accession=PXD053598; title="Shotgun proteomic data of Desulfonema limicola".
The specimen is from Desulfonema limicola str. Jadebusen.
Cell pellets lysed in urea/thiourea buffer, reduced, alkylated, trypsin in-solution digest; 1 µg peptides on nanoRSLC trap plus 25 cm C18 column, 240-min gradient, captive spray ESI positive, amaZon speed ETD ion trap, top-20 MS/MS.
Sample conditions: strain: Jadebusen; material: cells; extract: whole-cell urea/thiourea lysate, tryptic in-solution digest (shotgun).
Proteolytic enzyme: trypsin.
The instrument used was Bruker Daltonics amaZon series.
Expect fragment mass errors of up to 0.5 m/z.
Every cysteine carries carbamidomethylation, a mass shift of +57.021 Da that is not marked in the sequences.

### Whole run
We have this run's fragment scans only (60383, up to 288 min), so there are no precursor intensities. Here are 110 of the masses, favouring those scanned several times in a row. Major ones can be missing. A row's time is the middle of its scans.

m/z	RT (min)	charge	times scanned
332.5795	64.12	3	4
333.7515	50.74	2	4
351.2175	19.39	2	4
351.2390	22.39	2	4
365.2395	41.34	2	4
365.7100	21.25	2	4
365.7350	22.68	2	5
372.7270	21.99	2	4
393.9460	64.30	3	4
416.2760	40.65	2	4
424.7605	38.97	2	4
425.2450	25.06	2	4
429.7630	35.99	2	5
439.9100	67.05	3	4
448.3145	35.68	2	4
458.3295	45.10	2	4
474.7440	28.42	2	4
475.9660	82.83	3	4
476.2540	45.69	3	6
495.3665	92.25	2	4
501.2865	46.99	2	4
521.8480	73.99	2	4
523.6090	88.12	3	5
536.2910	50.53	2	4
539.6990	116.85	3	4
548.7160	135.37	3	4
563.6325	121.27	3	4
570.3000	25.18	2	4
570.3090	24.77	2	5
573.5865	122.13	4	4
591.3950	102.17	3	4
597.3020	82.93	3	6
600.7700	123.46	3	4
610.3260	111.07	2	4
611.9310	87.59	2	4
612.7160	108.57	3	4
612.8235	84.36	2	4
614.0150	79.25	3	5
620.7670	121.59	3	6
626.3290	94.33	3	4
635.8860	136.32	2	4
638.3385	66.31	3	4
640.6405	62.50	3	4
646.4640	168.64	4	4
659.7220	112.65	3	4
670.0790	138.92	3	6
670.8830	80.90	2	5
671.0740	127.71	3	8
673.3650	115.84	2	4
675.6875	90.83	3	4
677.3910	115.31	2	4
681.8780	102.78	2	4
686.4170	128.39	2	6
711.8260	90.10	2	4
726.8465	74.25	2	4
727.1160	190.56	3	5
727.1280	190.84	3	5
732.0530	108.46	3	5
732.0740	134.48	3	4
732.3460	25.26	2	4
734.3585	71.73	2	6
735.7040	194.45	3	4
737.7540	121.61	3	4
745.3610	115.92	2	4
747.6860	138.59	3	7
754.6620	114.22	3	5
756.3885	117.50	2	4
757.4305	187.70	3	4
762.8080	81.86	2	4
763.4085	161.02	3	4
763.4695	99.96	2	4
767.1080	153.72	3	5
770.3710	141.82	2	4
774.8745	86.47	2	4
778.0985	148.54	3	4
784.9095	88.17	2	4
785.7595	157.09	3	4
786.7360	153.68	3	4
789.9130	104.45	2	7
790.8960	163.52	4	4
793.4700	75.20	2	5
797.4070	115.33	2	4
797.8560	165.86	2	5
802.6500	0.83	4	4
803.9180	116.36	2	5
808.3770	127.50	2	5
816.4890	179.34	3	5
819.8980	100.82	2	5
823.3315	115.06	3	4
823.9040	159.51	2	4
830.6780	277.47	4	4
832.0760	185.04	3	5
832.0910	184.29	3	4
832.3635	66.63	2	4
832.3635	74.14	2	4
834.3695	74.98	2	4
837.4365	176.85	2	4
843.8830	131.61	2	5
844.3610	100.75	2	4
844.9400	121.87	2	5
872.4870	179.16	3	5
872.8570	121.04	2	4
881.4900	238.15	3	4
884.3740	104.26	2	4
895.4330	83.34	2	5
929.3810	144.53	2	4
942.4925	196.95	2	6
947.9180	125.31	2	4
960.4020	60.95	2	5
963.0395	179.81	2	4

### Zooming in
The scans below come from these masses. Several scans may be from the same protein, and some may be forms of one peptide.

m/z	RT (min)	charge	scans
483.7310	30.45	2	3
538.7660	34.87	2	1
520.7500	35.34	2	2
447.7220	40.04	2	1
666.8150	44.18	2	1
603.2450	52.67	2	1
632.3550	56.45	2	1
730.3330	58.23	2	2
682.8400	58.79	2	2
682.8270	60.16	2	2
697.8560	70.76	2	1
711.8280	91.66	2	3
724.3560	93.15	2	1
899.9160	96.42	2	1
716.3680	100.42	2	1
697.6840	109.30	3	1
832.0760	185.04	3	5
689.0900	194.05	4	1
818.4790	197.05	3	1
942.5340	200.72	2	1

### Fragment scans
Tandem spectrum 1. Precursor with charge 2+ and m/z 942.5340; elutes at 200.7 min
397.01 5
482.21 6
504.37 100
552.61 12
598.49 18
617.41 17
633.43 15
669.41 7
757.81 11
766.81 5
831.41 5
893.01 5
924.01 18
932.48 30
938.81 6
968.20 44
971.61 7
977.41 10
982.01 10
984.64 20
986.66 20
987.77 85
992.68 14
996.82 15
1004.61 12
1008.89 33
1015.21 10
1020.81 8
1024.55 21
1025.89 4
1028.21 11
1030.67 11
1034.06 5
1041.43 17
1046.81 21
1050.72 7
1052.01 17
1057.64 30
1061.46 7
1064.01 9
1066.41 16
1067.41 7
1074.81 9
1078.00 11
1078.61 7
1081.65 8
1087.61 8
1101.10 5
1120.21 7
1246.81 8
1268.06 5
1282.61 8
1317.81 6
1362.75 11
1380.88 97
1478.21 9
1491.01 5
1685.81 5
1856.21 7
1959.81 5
Ions assigned:
504.37  y4
1380.88  b14
987.77  y9
1024.55  b11-NH3
1041.43  b11
617.41  y5
1362.75  b14-H2O
1246.81  y11
482.21  a5
1317.81  y12
Candidate peptides:
#1 APILDGAQMGSLLIPFIK (90%)
Source protein: Sulfite reductase, dissimilatory-type, subunit alpha (dsrA, A0A975GFS2)

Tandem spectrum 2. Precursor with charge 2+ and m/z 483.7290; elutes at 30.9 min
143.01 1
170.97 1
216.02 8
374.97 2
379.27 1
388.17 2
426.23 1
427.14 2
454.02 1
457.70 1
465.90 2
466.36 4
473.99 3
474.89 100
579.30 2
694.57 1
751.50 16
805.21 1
Ions assigned:
474.89  parent-H2O++
751.50  y7
216.02  b2
466.36  y4
579.30  y5
427.14  y8++
388.17  b4
379.27  y3
Candidate peptides:
#1 NTGDLSTMK (99%)
Source protein: Phospho-2-dehydro-3-deoxyheptonate aldolase (aroF3, A0A975BA40)

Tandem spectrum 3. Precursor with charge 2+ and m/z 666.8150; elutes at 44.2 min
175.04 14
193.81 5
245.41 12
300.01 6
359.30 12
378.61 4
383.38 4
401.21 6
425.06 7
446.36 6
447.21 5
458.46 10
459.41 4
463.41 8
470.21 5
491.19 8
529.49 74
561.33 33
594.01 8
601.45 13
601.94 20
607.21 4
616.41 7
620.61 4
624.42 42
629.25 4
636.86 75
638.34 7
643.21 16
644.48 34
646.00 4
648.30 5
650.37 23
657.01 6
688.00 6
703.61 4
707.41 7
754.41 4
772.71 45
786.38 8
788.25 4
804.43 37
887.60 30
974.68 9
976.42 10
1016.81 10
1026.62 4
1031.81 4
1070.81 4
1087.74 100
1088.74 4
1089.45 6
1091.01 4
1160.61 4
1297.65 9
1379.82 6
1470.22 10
Ions assigned:
1087.74  y10
529.49  y5
772.71  y7
804.43  b7
644.48  y6
561.33  b5
887.60  y8
601.45  y11++
359.30  y3
458.46  y4
1016.81  y9
974.68  b9
786.38  b7-H2O
446.36  b4
1088.74  y10 iso1
Candidate peptides:
#1 MNAEDKDAVLAR (99%)
Source protein: 3-hydroxybutyryl-CoA dehydrogenase (hbd, A0A975GHS0)

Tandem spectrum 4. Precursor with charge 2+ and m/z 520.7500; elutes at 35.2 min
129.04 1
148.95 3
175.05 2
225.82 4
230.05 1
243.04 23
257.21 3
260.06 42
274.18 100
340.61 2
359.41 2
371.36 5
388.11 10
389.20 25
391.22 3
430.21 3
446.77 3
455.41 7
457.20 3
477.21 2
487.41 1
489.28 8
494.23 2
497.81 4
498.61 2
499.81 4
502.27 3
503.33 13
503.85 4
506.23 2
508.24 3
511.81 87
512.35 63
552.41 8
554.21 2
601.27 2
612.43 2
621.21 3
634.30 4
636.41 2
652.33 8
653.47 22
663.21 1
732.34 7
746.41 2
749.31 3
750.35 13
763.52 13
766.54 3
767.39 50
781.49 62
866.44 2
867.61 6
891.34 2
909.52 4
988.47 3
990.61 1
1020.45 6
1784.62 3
Ions assigned:
274.18  y2
511.81  parent-H2O++
781.49  y6
767.39  b6
260.06  b2
389.20  y3
243.04  b2-NH3
653.47  y5
763.52  y6-H2O
750.35  b6-NH3
388.11  b3
652.33  b5
552.41  y4
489.28  b4
455.41  y7++
634.30  b5-H2O
909.52  y7
257.21  y2-NH3
391.22  y6++
749.31  b6-H2O
891.34  y7-H2O
866.44  b7
Candidate peptides:
#1 MQQTYDVR (99%)
Source protein: Phospho-2-dehydro-3-deoxyheptonate aldolase (aroF3, A0A975BA40)

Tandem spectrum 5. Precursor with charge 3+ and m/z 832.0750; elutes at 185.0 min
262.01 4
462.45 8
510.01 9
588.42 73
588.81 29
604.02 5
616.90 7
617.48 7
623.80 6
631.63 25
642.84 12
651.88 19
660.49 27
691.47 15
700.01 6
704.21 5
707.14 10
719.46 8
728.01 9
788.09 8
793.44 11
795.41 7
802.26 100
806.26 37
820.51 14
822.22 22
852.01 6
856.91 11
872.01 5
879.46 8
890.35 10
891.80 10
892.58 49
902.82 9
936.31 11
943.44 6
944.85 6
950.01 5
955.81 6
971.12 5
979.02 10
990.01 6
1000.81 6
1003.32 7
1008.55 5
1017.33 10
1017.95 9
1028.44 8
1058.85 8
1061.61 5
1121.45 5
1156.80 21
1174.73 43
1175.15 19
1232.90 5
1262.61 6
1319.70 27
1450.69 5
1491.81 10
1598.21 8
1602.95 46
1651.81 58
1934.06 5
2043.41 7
Ions assigned:
802.26  b14++
588.42  b10++ or y10++
892.58  y8
1602.95  b14
1174.73  b21++
660.49  y12++ or b12++
1319.70  y12 or b12
631.63  b11++
691.47  b6
1017.33  b18++
902.82  y16++
462.45  y4
1028.44  b9-H2O
795.41  y7
616.90  y11++
1262.61  b11
700.01  b13-H2O++
1061.61  y9-NH3
950.01  y17-H2O++
1934.06  b17
1232.90  y11
Candidate peptides:
#1 HETPLLNQLESGPWPSFVSDLK (90%)
Source protein: Sulfite reductase, dissimilatory-type, subunit alpha (dsrA, A0A975GFS2)

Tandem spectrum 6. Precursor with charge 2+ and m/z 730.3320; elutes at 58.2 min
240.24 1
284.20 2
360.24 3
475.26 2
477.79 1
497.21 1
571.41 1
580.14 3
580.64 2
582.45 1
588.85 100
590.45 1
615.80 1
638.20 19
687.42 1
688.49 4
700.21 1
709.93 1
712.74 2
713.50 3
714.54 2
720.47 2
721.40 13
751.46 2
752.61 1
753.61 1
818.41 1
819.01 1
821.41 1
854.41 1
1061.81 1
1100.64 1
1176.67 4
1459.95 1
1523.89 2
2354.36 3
Ions assigned:
588.85  y12++
638.20  y13++
721.40  parent-H2O++
1176.67  y12
360.24  y3
720.47  y7
475.26  y4
1100.64  b12
582.45  b6
Candidate peptides:
#1 IAVPSNGTGGMDGQR (99%)
Source protein: Dinitrogenase iron-molybdenum cofactor domain-containing protein (dnl_53030, A0A975GIU0)

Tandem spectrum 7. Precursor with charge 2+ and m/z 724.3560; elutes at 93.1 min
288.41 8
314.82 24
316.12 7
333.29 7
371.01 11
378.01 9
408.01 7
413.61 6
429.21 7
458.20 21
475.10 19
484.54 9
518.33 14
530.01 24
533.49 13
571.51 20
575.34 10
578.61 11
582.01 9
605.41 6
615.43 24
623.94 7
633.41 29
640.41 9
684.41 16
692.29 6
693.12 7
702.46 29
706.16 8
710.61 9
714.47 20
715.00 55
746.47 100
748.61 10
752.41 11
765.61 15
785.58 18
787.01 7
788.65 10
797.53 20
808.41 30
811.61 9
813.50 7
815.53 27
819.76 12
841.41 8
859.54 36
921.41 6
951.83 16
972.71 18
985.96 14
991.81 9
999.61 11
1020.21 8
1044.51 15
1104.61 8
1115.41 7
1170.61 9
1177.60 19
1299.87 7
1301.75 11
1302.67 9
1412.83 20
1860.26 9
Ions assigned:
746.47  y7
715.00  parent-H2O++
859.54  y8
702.46  b7
633.41  y6
815.53  b8
615.43  y12++ or y6-H2O
458.20  b5-H2O
797.53  b8-H2O
972.71  y9
684.41  b7-H2O
1044.51  b10
518.33  y5
1301.75  b13
1302.67  b13 iso1
333.29  y3
316.12  y3-NH3
Candidate peptides:
#1 SMGAEIIIDNAGEK (99%)
Source protein: Peptidase T (pepT, A0A975BAN2)

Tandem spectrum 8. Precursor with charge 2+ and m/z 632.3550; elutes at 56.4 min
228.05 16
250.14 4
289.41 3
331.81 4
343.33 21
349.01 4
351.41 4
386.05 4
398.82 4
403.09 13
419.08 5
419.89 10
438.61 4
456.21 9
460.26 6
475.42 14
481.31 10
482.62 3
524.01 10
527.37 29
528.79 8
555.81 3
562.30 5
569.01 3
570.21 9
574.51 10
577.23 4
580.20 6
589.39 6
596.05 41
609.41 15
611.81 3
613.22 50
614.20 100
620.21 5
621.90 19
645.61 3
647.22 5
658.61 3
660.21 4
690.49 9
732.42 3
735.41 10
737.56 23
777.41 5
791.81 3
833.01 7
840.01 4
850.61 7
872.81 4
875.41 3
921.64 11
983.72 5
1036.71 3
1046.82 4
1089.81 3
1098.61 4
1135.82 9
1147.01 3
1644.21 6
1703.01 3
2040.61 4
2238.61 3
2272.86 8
Ions assigned:
527.37  b5
737.56  y6
343.33  b3
475.42  y4
921.64  y8
481.31  b9++
574.51  y5
1135.82  y10
690.49  b6
850.61  y7
1089.81  b10
1036.71  y9
Candidate peptides:
#1 KVDAIYVTAQR (99%)
Source protein: ABC transporter, solute-binding protein (dnl_38540, A0A975B9Z1)

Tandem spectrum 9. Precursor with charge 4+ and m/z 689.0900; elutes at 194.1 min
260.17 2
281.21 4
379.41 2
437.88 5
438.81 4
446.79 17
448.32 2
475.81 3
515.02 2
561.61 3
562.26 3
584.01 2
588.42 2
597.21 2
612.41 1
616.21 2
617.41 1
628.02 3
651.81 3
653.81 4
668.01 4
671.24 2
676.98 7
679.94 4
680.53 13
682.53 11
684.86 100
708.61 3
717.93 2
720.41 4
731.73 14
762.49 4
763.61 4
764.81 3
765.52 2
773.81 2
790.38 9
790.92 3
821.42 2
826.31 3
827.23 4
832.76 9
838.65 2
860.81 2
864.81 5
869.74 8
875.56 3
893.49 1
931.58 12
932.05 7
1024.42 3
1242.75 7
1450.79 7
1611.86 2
Ions assigned:
684.86  parent-H2O++++
446.79  y8++
731.73  b19+++
931.58  b16++
790.38  b14++
869.74  b23+++
281.21  y5++
475.81  b8++
588.42  y10++
Candidate peptides:
#1 MKHETPLLNQLESGPWPSFVSDLK (99%)
Source protein: Sulfite reductase, dissimilatory-type, subunit alpha (dsrA, A0A975GFS2)

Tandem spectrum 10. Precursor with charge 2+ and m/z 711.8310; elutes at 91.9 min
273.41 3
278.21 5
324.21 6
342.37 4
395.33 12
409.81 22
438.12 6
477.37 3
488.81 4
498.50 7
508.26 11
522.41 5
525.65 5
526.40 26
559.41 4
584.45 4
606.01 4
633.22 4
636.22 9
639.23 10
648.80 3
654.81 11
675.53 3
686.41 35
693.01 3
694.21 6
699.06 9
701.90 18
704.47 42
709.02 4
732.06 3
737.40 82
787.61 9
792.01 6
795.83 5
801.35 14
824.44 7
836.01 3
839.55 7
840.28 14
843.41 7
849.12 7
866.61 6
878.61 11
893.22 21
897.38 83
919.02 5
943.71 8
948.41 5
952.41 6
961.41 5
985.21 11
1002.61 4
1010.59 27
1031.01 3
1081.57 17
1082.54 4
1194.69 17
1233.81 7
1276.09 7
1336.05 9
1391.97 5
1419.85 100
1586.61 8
Ions assigned:
897.38  y7
737.40  y6
686.41  b6
1010.59  y8
526.40  b5
1081.57  y9
1194.69  y10
395.33  b4-H2O
508.26  b5-H2O
498.50  a5
438.12  y3
324.21  b3-H2O
278.21  y2
1082.54  y9 iso1
342.37  b3
Candidate peptides:
#1 EVIALCPSDCMK (99%)
Source protein: Sulfite reductase, dissimilatory-type, subunit alpha (dsrA, A0A975GFS2)

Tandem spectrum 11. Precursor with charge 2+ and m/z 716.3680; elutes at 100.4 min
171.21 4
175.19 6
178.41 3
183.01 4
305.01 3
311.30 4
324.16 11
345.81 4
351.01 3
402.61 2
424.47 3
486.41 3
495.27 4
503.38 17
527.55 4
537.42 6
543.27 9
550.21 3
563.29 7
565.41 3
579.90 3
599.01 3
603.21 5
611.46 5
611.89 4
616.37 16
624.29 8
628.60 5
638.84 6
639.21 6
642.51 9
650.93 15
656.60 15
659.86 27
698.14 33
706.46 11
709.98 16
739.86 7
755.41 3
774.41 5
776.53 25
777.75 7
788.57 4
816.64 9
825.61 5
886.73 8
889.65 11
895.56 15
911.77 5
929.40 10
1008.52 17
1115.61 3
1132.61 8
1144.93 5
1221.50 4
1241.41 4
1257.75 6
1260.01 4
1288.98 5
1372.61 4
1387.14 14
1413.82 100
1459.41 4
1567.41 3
Ions assigned:
776.53  y6
503.38  y4
616.37  y5
656.60  b6
889.65  y7
929.40  b8
816.64  b7
543.27  b5
624.29  y10++
1132.61  y9
175.19  y1
1257.75  b11
486.41  y4-NH3
1115.61  y9-NH3
Candidate peptides:
#1 AIDDQLCINTIR (99%)
Source protein: Transketolase (tkt, A0A975BEH1)

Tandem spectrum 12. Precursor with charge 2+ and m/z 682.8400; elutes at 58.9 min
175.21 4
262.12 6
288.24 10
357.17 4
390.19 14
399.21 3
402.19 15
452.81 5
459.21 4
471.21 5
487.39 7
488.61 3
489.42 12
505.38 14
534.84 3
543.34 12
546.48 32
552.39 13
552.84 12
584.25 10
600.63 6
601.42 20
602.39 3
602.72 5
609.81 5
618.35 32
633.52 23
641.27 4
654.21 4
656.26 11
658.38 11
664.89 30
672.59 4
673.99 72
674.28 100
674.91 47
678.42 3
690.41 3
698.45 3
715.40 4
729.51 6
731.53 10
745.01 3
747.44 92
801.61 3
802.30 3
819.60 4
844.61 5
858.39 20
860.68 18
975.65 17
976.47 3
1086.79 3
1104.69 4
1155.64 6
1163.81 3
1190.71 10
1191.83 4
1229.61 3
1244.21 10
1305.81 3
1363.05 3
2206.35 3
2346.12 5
Ions assigned:
674.28  parent-H2O++
747.44  y8
618.35  b5
546.48  y5
633.52  y6
601.42  b5-NH3
858.39  b9-H2O
860.68  y9
975.65  y10
402.19  y3
390.19  b3
505.38  b4
552.39  y11++
543.34  y11-H2O++
489.42  y4
658.38  b6-NH3
288.24  y2
1190.71  b12
487.39  b4-H2O
729.51  y8-H2O
262.12  b2
672.59  y7-H2O
175.21  y1
819.60  b8
1191.83  b12 iso1
715.40  b7-NH3
1086.79  y11-NH3
801.61  b8-H2O
690.41  y7
976.47  y10 iso1
602.39  b5-NH3 iso1
802.30  b8-NH3
Candidate peptides:
#1 FNQDLGGSGSNLR (99%)
Source protein: Sulfite reductase, dissimilatory-type, subunit alpha (dsrA, A0A975GFS2)

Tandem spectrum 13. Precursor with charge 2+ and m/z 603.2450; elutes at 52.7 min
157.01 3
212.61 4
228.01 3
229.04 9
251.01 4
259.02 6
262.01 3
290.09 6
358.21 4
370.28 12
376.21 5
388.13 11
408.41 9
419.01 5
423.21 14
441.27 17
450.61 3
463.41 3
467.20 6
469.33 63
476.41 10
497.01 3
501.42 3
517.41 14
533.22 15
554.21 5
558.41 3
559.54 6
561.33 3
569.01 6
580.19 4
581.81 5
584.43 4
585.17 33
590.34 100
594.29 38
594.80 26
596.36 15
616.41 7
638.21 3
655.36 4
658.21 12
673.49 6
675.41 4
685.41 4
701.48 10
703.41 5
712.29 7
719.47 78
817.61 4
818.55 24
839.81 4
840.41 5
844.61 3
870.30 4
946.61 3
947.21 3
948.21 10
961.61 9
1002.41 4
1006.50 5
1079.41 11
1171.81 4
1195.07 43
Ions assigned:
590.34  y5
719.47  y6
469.33  b4-H2O
594.29  parent-H2O++
818.55  y7
533.22  y4
370.28  b3-H2O
388.13  b3
701.48  y6-H2O
476.41  y3
616.41  b5
673.49  b6
655.36  b6-H2O
Candidate peptides:
#1 EEEVEGGWDR (99%)
Source protein: Sulfite reductase, dissimilatory-type, subunit alpha (dsrA, A0A975GFS2)

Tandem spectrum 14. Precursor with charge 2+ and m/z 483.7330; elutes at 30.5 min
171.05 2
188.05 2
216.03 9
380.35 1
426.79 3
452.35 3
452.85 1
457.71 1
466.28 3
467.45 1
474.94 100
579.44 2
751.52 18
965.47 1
The same precursor as scan 2 and at about the same time. Recurring here: that scan's b2, y4, y5, y7 and y8++.
Ions assigned:
474.94  parent-H2O++
751.52  y7
216.03  b2
466.28  y4
426.79  y8++
188.05  a2
579.44  y5
467.45  y4 iso1
Candidate peptides:
#1 NTGDLSTMK (99%)
Source protein: Phospho-2-dehydro-3-deoxyheptonate aldolase (aroF3, A0A975BA40)

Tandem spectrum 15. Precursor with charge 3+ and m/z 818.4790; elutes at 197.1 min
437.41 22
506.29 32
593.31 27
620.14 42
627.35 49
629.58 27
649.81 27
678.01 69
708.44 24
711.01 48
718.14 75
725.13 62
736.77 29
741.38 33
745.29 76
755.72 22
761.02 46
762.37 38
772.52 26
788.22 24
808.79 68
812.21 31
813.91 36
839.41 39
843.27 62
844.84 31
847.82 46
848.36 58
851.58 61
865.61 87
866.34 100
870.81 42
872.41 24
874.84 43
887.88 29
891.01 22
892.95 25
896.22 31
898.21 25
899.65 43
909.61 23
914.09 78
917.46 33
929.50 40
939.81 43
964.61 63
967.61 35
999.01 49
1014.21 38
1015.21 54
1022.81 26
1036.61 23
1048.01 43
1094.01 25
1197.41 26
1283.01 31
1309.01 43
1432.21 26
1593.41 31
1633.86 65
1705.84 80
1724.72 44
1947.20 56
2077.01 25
Ions assigned: none
Candidate peptides: not identified

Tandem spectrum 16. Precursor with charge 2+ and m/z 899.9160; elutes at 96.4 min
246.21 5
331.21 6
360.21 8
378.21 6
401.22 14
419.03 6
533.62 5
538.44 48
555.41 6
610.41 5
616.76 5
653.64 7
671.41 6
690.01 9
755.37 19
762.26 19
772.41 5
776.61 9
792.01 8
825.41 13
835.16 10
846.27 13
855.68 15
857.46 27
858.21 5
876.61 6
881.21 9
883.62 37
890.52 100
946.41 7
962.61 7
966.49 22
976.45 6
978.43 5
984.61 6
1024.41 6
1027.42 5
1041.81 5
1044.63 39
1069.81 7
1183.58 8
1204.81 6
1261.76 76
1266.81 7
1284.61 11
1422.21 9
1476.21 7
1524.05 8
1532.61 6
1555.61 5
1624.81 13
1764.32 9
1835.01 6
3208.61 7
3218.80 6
Ions assigned:
890.52  parent-H2O++
1261.76  y12
538.44  b4
1044.63  y10
966.49  b8
755.37  b6
762.26  y14++
1624.81  b15
835.16  b7-NH3
776.61  y7
1183.58  b10
1204.81  y11
246.21  y2
616.76  y6
1027.42  y10-NH3
Candidate peptides:
#1 FKFDGCPNGCVASIAR (99%)
Source protein: Sulfite reductase, dissimilatory-type, subunit alpha (dsrA, A0A975GFS2)

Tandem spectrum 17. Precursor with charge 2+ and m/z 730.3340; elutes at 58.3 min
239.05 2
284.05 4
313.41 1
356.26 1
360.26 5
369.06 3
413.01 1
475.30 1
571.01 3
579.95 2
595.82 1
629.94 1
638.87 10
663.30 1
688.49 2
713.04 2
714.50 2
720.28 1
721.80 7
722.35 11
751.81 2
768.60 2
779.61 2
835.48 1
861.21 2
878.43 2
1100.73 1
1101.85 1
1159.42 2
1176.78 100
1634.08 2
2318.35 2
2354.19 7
Same precursor as scan 6 and at about the same time. The peaks in common include that scan's y3, y4, y7 and y12.
Ions assigned:
1176.78  y12
722.35  b8-H2O
360.26  y3
284.05  b3
579.95  y12-H2O++
861.21  y9-NH3
878.43  y9
720.28  y7
663.30  y6
475.30  y4
Candidate peptides:
#1 IAVPSNGTGGMDGQR (99%)
Source protein: Dinitrogenase iron-molybdenum cofactor domain-containing protein (dnl_53030, A0A975GIU0)

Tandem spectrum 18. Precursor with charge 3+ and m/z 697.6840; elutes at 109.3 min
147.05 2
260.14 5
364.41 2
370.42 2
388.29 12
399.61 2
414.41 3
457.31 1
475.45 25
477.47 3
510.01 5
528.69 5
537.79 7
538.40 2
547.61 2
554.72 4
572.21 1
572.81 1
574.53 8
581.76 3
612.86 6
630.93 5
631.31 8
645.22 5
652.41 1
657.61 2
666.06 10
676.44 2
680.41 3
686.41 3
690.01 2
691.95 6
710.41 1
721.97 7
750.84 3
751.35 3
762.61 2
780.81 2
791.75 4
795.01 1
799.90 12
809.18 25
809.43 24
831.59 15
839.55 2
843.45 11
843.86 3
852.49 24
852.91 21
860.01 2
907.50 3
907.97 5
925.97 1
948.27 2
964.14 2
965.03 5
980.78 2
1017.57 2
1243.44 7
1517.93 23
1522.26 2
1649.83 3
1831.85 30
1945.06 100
Ions assigned:
1945.06  b19
1831.85  b18
809.18  b16++
475.45  y4
852.49  b17++
1517.93  b15
831.59  y8
799.90  b16-H2O++
388.29  y3
843.45  b17-H2O++
666.06  b13++
574.53  y5
537.79  b10++
691.95  parent-H2O+++
260.14  y2
630.93  b12++
581.76  b11++
907.50  b18-H2O++
147.05  y1
1017.57  y10
Candidate peptides:
#1 GGQRPNYDSVSVADAVSQLK (99%)
Source protein: Phospho-2-dehydro-3-deoxyheptonate aldolase (aroF3, A0A975BA40)

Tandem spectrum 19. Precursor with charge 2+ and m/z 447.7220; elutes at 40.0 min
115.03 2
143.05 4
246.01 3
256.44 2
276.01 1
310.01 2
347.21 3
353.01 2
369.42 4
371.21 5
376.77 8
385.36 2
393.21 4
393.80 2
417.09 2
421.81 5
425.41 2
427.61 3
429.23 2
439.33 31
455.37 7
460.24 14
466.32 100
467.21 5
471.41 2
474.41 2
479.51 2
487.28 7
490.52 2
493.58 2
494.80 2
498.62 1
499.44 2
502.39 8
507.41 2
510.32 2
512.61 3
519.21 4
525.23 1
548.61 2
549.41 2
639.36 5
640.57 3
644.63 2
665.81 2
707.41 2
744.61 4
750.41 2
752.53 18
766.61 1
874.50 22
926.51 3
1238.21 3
Ions assigned:
752.53  y6
376.77  y6++
639.36  y5
143.05  b2
347.21  y3
115.03  a2
385.36  b4
Candidate peptides:
#1 AAIEYAEK (70%)
Source protein: Phospho-2-dehydro-3-deoxyheptonate aldolase (aroF3, A0A975BA40), if the peptide is right

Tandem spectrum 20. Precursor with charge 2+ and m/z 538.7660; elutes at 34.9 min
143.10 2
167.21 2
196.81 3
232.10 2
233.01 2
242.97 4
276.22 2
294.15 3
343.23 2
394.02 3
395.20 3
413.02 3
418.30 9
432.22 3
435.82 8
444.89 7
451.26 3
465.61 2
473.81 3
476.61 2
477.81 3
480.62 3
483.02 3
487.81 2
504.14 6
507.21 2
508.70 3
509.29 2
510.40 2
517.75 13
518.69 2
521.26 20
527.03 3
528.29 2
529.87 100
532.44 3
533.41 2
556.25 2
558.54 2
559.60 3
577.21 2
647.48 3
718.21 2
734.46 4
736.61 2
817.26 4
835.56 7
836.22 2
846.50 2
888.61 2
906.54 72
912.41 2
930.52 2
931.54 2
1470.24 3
Ions assigned:
529.87  parent-H2O++
906.54  y8
418.30  y7++
835.56  y7
444.89  y8-H2O++
734.46  y6
532.44  y4
395.20  y3
647.48  y5
294.15  y2
510.40  y9++
343.23  b4
276.22  y2-H2O
930.52  b9
Candidate peptides:
#1 GLATSDHTFK (99%)
Source protein: 3-hydroxybutyryl-CoA dehydrogenase (hbd, A0A975GHS0)

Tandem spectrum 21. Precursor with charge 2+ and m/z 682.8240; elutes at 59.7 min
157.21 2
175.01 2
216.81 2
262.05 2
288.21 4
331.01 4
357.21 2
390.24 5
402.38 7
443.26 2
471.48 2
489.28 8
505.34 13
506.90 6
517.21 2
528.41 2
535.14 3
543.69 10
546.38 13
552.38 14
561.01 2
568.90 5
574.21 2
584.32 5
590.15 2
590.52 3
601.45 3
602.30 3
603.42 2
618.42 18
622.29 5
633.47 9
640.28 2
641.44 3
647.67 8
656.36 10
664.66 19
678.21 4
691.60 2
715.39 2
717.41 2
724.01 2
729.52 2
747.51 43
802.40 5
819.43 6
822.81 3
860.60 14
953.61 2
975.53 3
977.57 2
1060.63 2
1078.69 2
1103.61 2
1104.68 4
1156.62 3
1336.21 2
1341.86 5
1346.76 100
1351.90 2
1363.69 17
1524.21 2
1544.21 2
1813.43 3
Same precursor as scan 12. Shared peaks include that scan's y3, y4, y5, y6, y8, y9, y10 and y11++.
Ions assigned:
747.51  y8
618.42  b5
860.60  y9
552.38  y11++
546.38  y5
505.34  b4
633.47  y6
489.28  y4
402.38  y3
819.43  b8
390.24  b3
802.40  b8-NH3
288.21  y2
590.52  a5
975.53  y10
601.45  b5-NH3
471.48  y4-H2O
1103.61  y11
729.52  y8-H2O
715.39  b7-NH3
1060.63  b11-NH3
528.41  y5-H2O
157.21  y1-H2O
Candidate peptides:
#1 FNQDLGGSGSNLR (99%)
Source protein: Sulfite reductase, dissimilatory-type, subunit alpha (dsrA, A0A975GFS2)

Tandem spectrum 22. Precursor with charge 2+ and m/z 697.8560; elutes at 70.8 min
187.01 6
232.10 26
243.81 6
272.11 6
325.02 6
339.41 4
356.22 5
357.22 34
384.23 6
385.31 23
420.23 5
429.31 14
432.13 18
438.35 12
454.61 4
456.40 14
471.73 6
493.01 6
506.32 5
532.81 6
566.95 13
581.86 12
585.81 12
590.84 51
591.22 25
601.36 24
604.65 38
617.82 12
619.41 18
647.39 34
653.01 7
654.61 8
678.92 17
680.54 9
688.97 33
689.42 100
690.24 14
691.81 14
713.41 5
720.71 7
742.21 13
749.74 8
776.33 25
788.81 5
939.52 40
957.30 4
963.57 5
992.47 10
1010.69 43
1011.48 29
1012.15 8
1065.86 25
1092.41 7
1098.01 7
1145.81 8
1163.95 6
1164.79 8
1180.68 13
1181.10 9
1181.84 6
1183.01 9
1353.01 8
Ions assigned:
590.84  y11++
1010.69  y9
939.52  y8
647.39  y6
357.22  a4
688.97  parent-H2O++
232.10  y2
776.33  y7
601.36  b6-H2O
385.31  b4
619.41  b6
432.13  y4
456.40  b5
1180.68  y11
438.35  b5-H2O
581.86  y11-H2O++
992.47  y9-H2O
1145.81  b11-H2O
1092.41  b10
272.11  b3
187.01  a2
963.57  b9
Candidate peptides:
#1 TLGIAYENTEAGR (99%)
Source protein: ABC transporter, solute-binding protein (dnl_38540, A0A975B9Z1)

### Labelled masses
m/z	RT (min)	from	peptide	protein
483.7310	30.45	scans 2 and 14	NTGDLSTMK	aroF3
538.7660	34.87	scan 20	GLATSDHTFK	hbd
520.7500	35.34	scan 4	MQQTYDVR	aroF3
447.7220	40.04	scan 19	AAIEYAEK (uncertain)	aroF3, if the peptide is right
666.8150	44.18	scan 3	MNAEDKDAVLAR	hbd
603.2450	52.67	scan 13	EEEVEGGWDR	dsrA
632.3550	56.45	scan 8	KVDAIYVTAQR	ABC transporter, solute-binding protein (A0A975B9Z1)
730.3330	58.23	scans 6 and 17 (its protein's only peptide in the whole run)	IAVPSNGTGGMDGQR	Dinitrogenase iron-molybdenum cofactor domain-containing protein (A0A975GIU0) (rests on one peptide)
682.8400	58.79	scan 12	FNQDLGGSGSNLR	dsrA
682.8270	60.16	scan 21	FNQDLGGSGSNLR	dsrA
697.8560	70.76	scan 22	TLGIAYENTEAGR	ABC transporter, solute-binding protein (A0A975B9Z1)
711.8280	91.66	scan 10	EVIALCPSDCMK	dsrA
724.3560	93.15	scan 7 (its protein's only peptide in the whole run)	SMGAEIIIDNAGEK	pepT (rests on one peptide)
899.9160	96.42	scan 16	FKFDGCPNGCVASIAR	dsrA
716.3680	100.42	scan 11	AIDDQLCINTIR	tkt
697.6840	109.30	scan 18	GGQRPNYDSVSVADAVSQLK	aroF3
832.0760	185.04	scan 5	HETPLLNQLESGPWPSFVSDLK	dsrA
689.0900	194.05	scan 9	MKHETPLLNQLESGPWPSFVSDLK	dsrA
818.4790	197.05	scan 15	unassigned	-
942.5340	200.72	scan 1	APILDGAQMGSLLIPFIK	dsrA

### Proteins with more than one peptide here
- Scans 1, 5, 9, 10, 12, 13, 16 and 21: 7 peptides of Sulfite reductase, dissimilatory-type, subunit alpha (dsrA, A0A975GFS2). These scans cover residues 1-24, 159-171, 215-230, 278-289, 332-349 and 416-425 of its 436 residues.
- Scans 2, 4, 14 and 18: 3 peptides of Phospho-2-dehydro-3-deoxyheptonate aldolase (aroF3, A0A975BA40). These scans cover residues 1-8, 234-253 and 311-319 of its 361 residues. Scan 19 may belong here too.
- Scans 3 and 20: 2 peptides of 3-hydroxybutyryl-CoA dehydrogenase (hbd, A0A975GHS0). These scans cover residues 59-70 and 156-165 of its 283 residues.
- Scans 8 and 22: 2 peptides of ABC transporter, solute-binding protein (dnl_38540, A0A975B9Z1). These scans cover residues 207-219 and 268-278 of its 381 residues.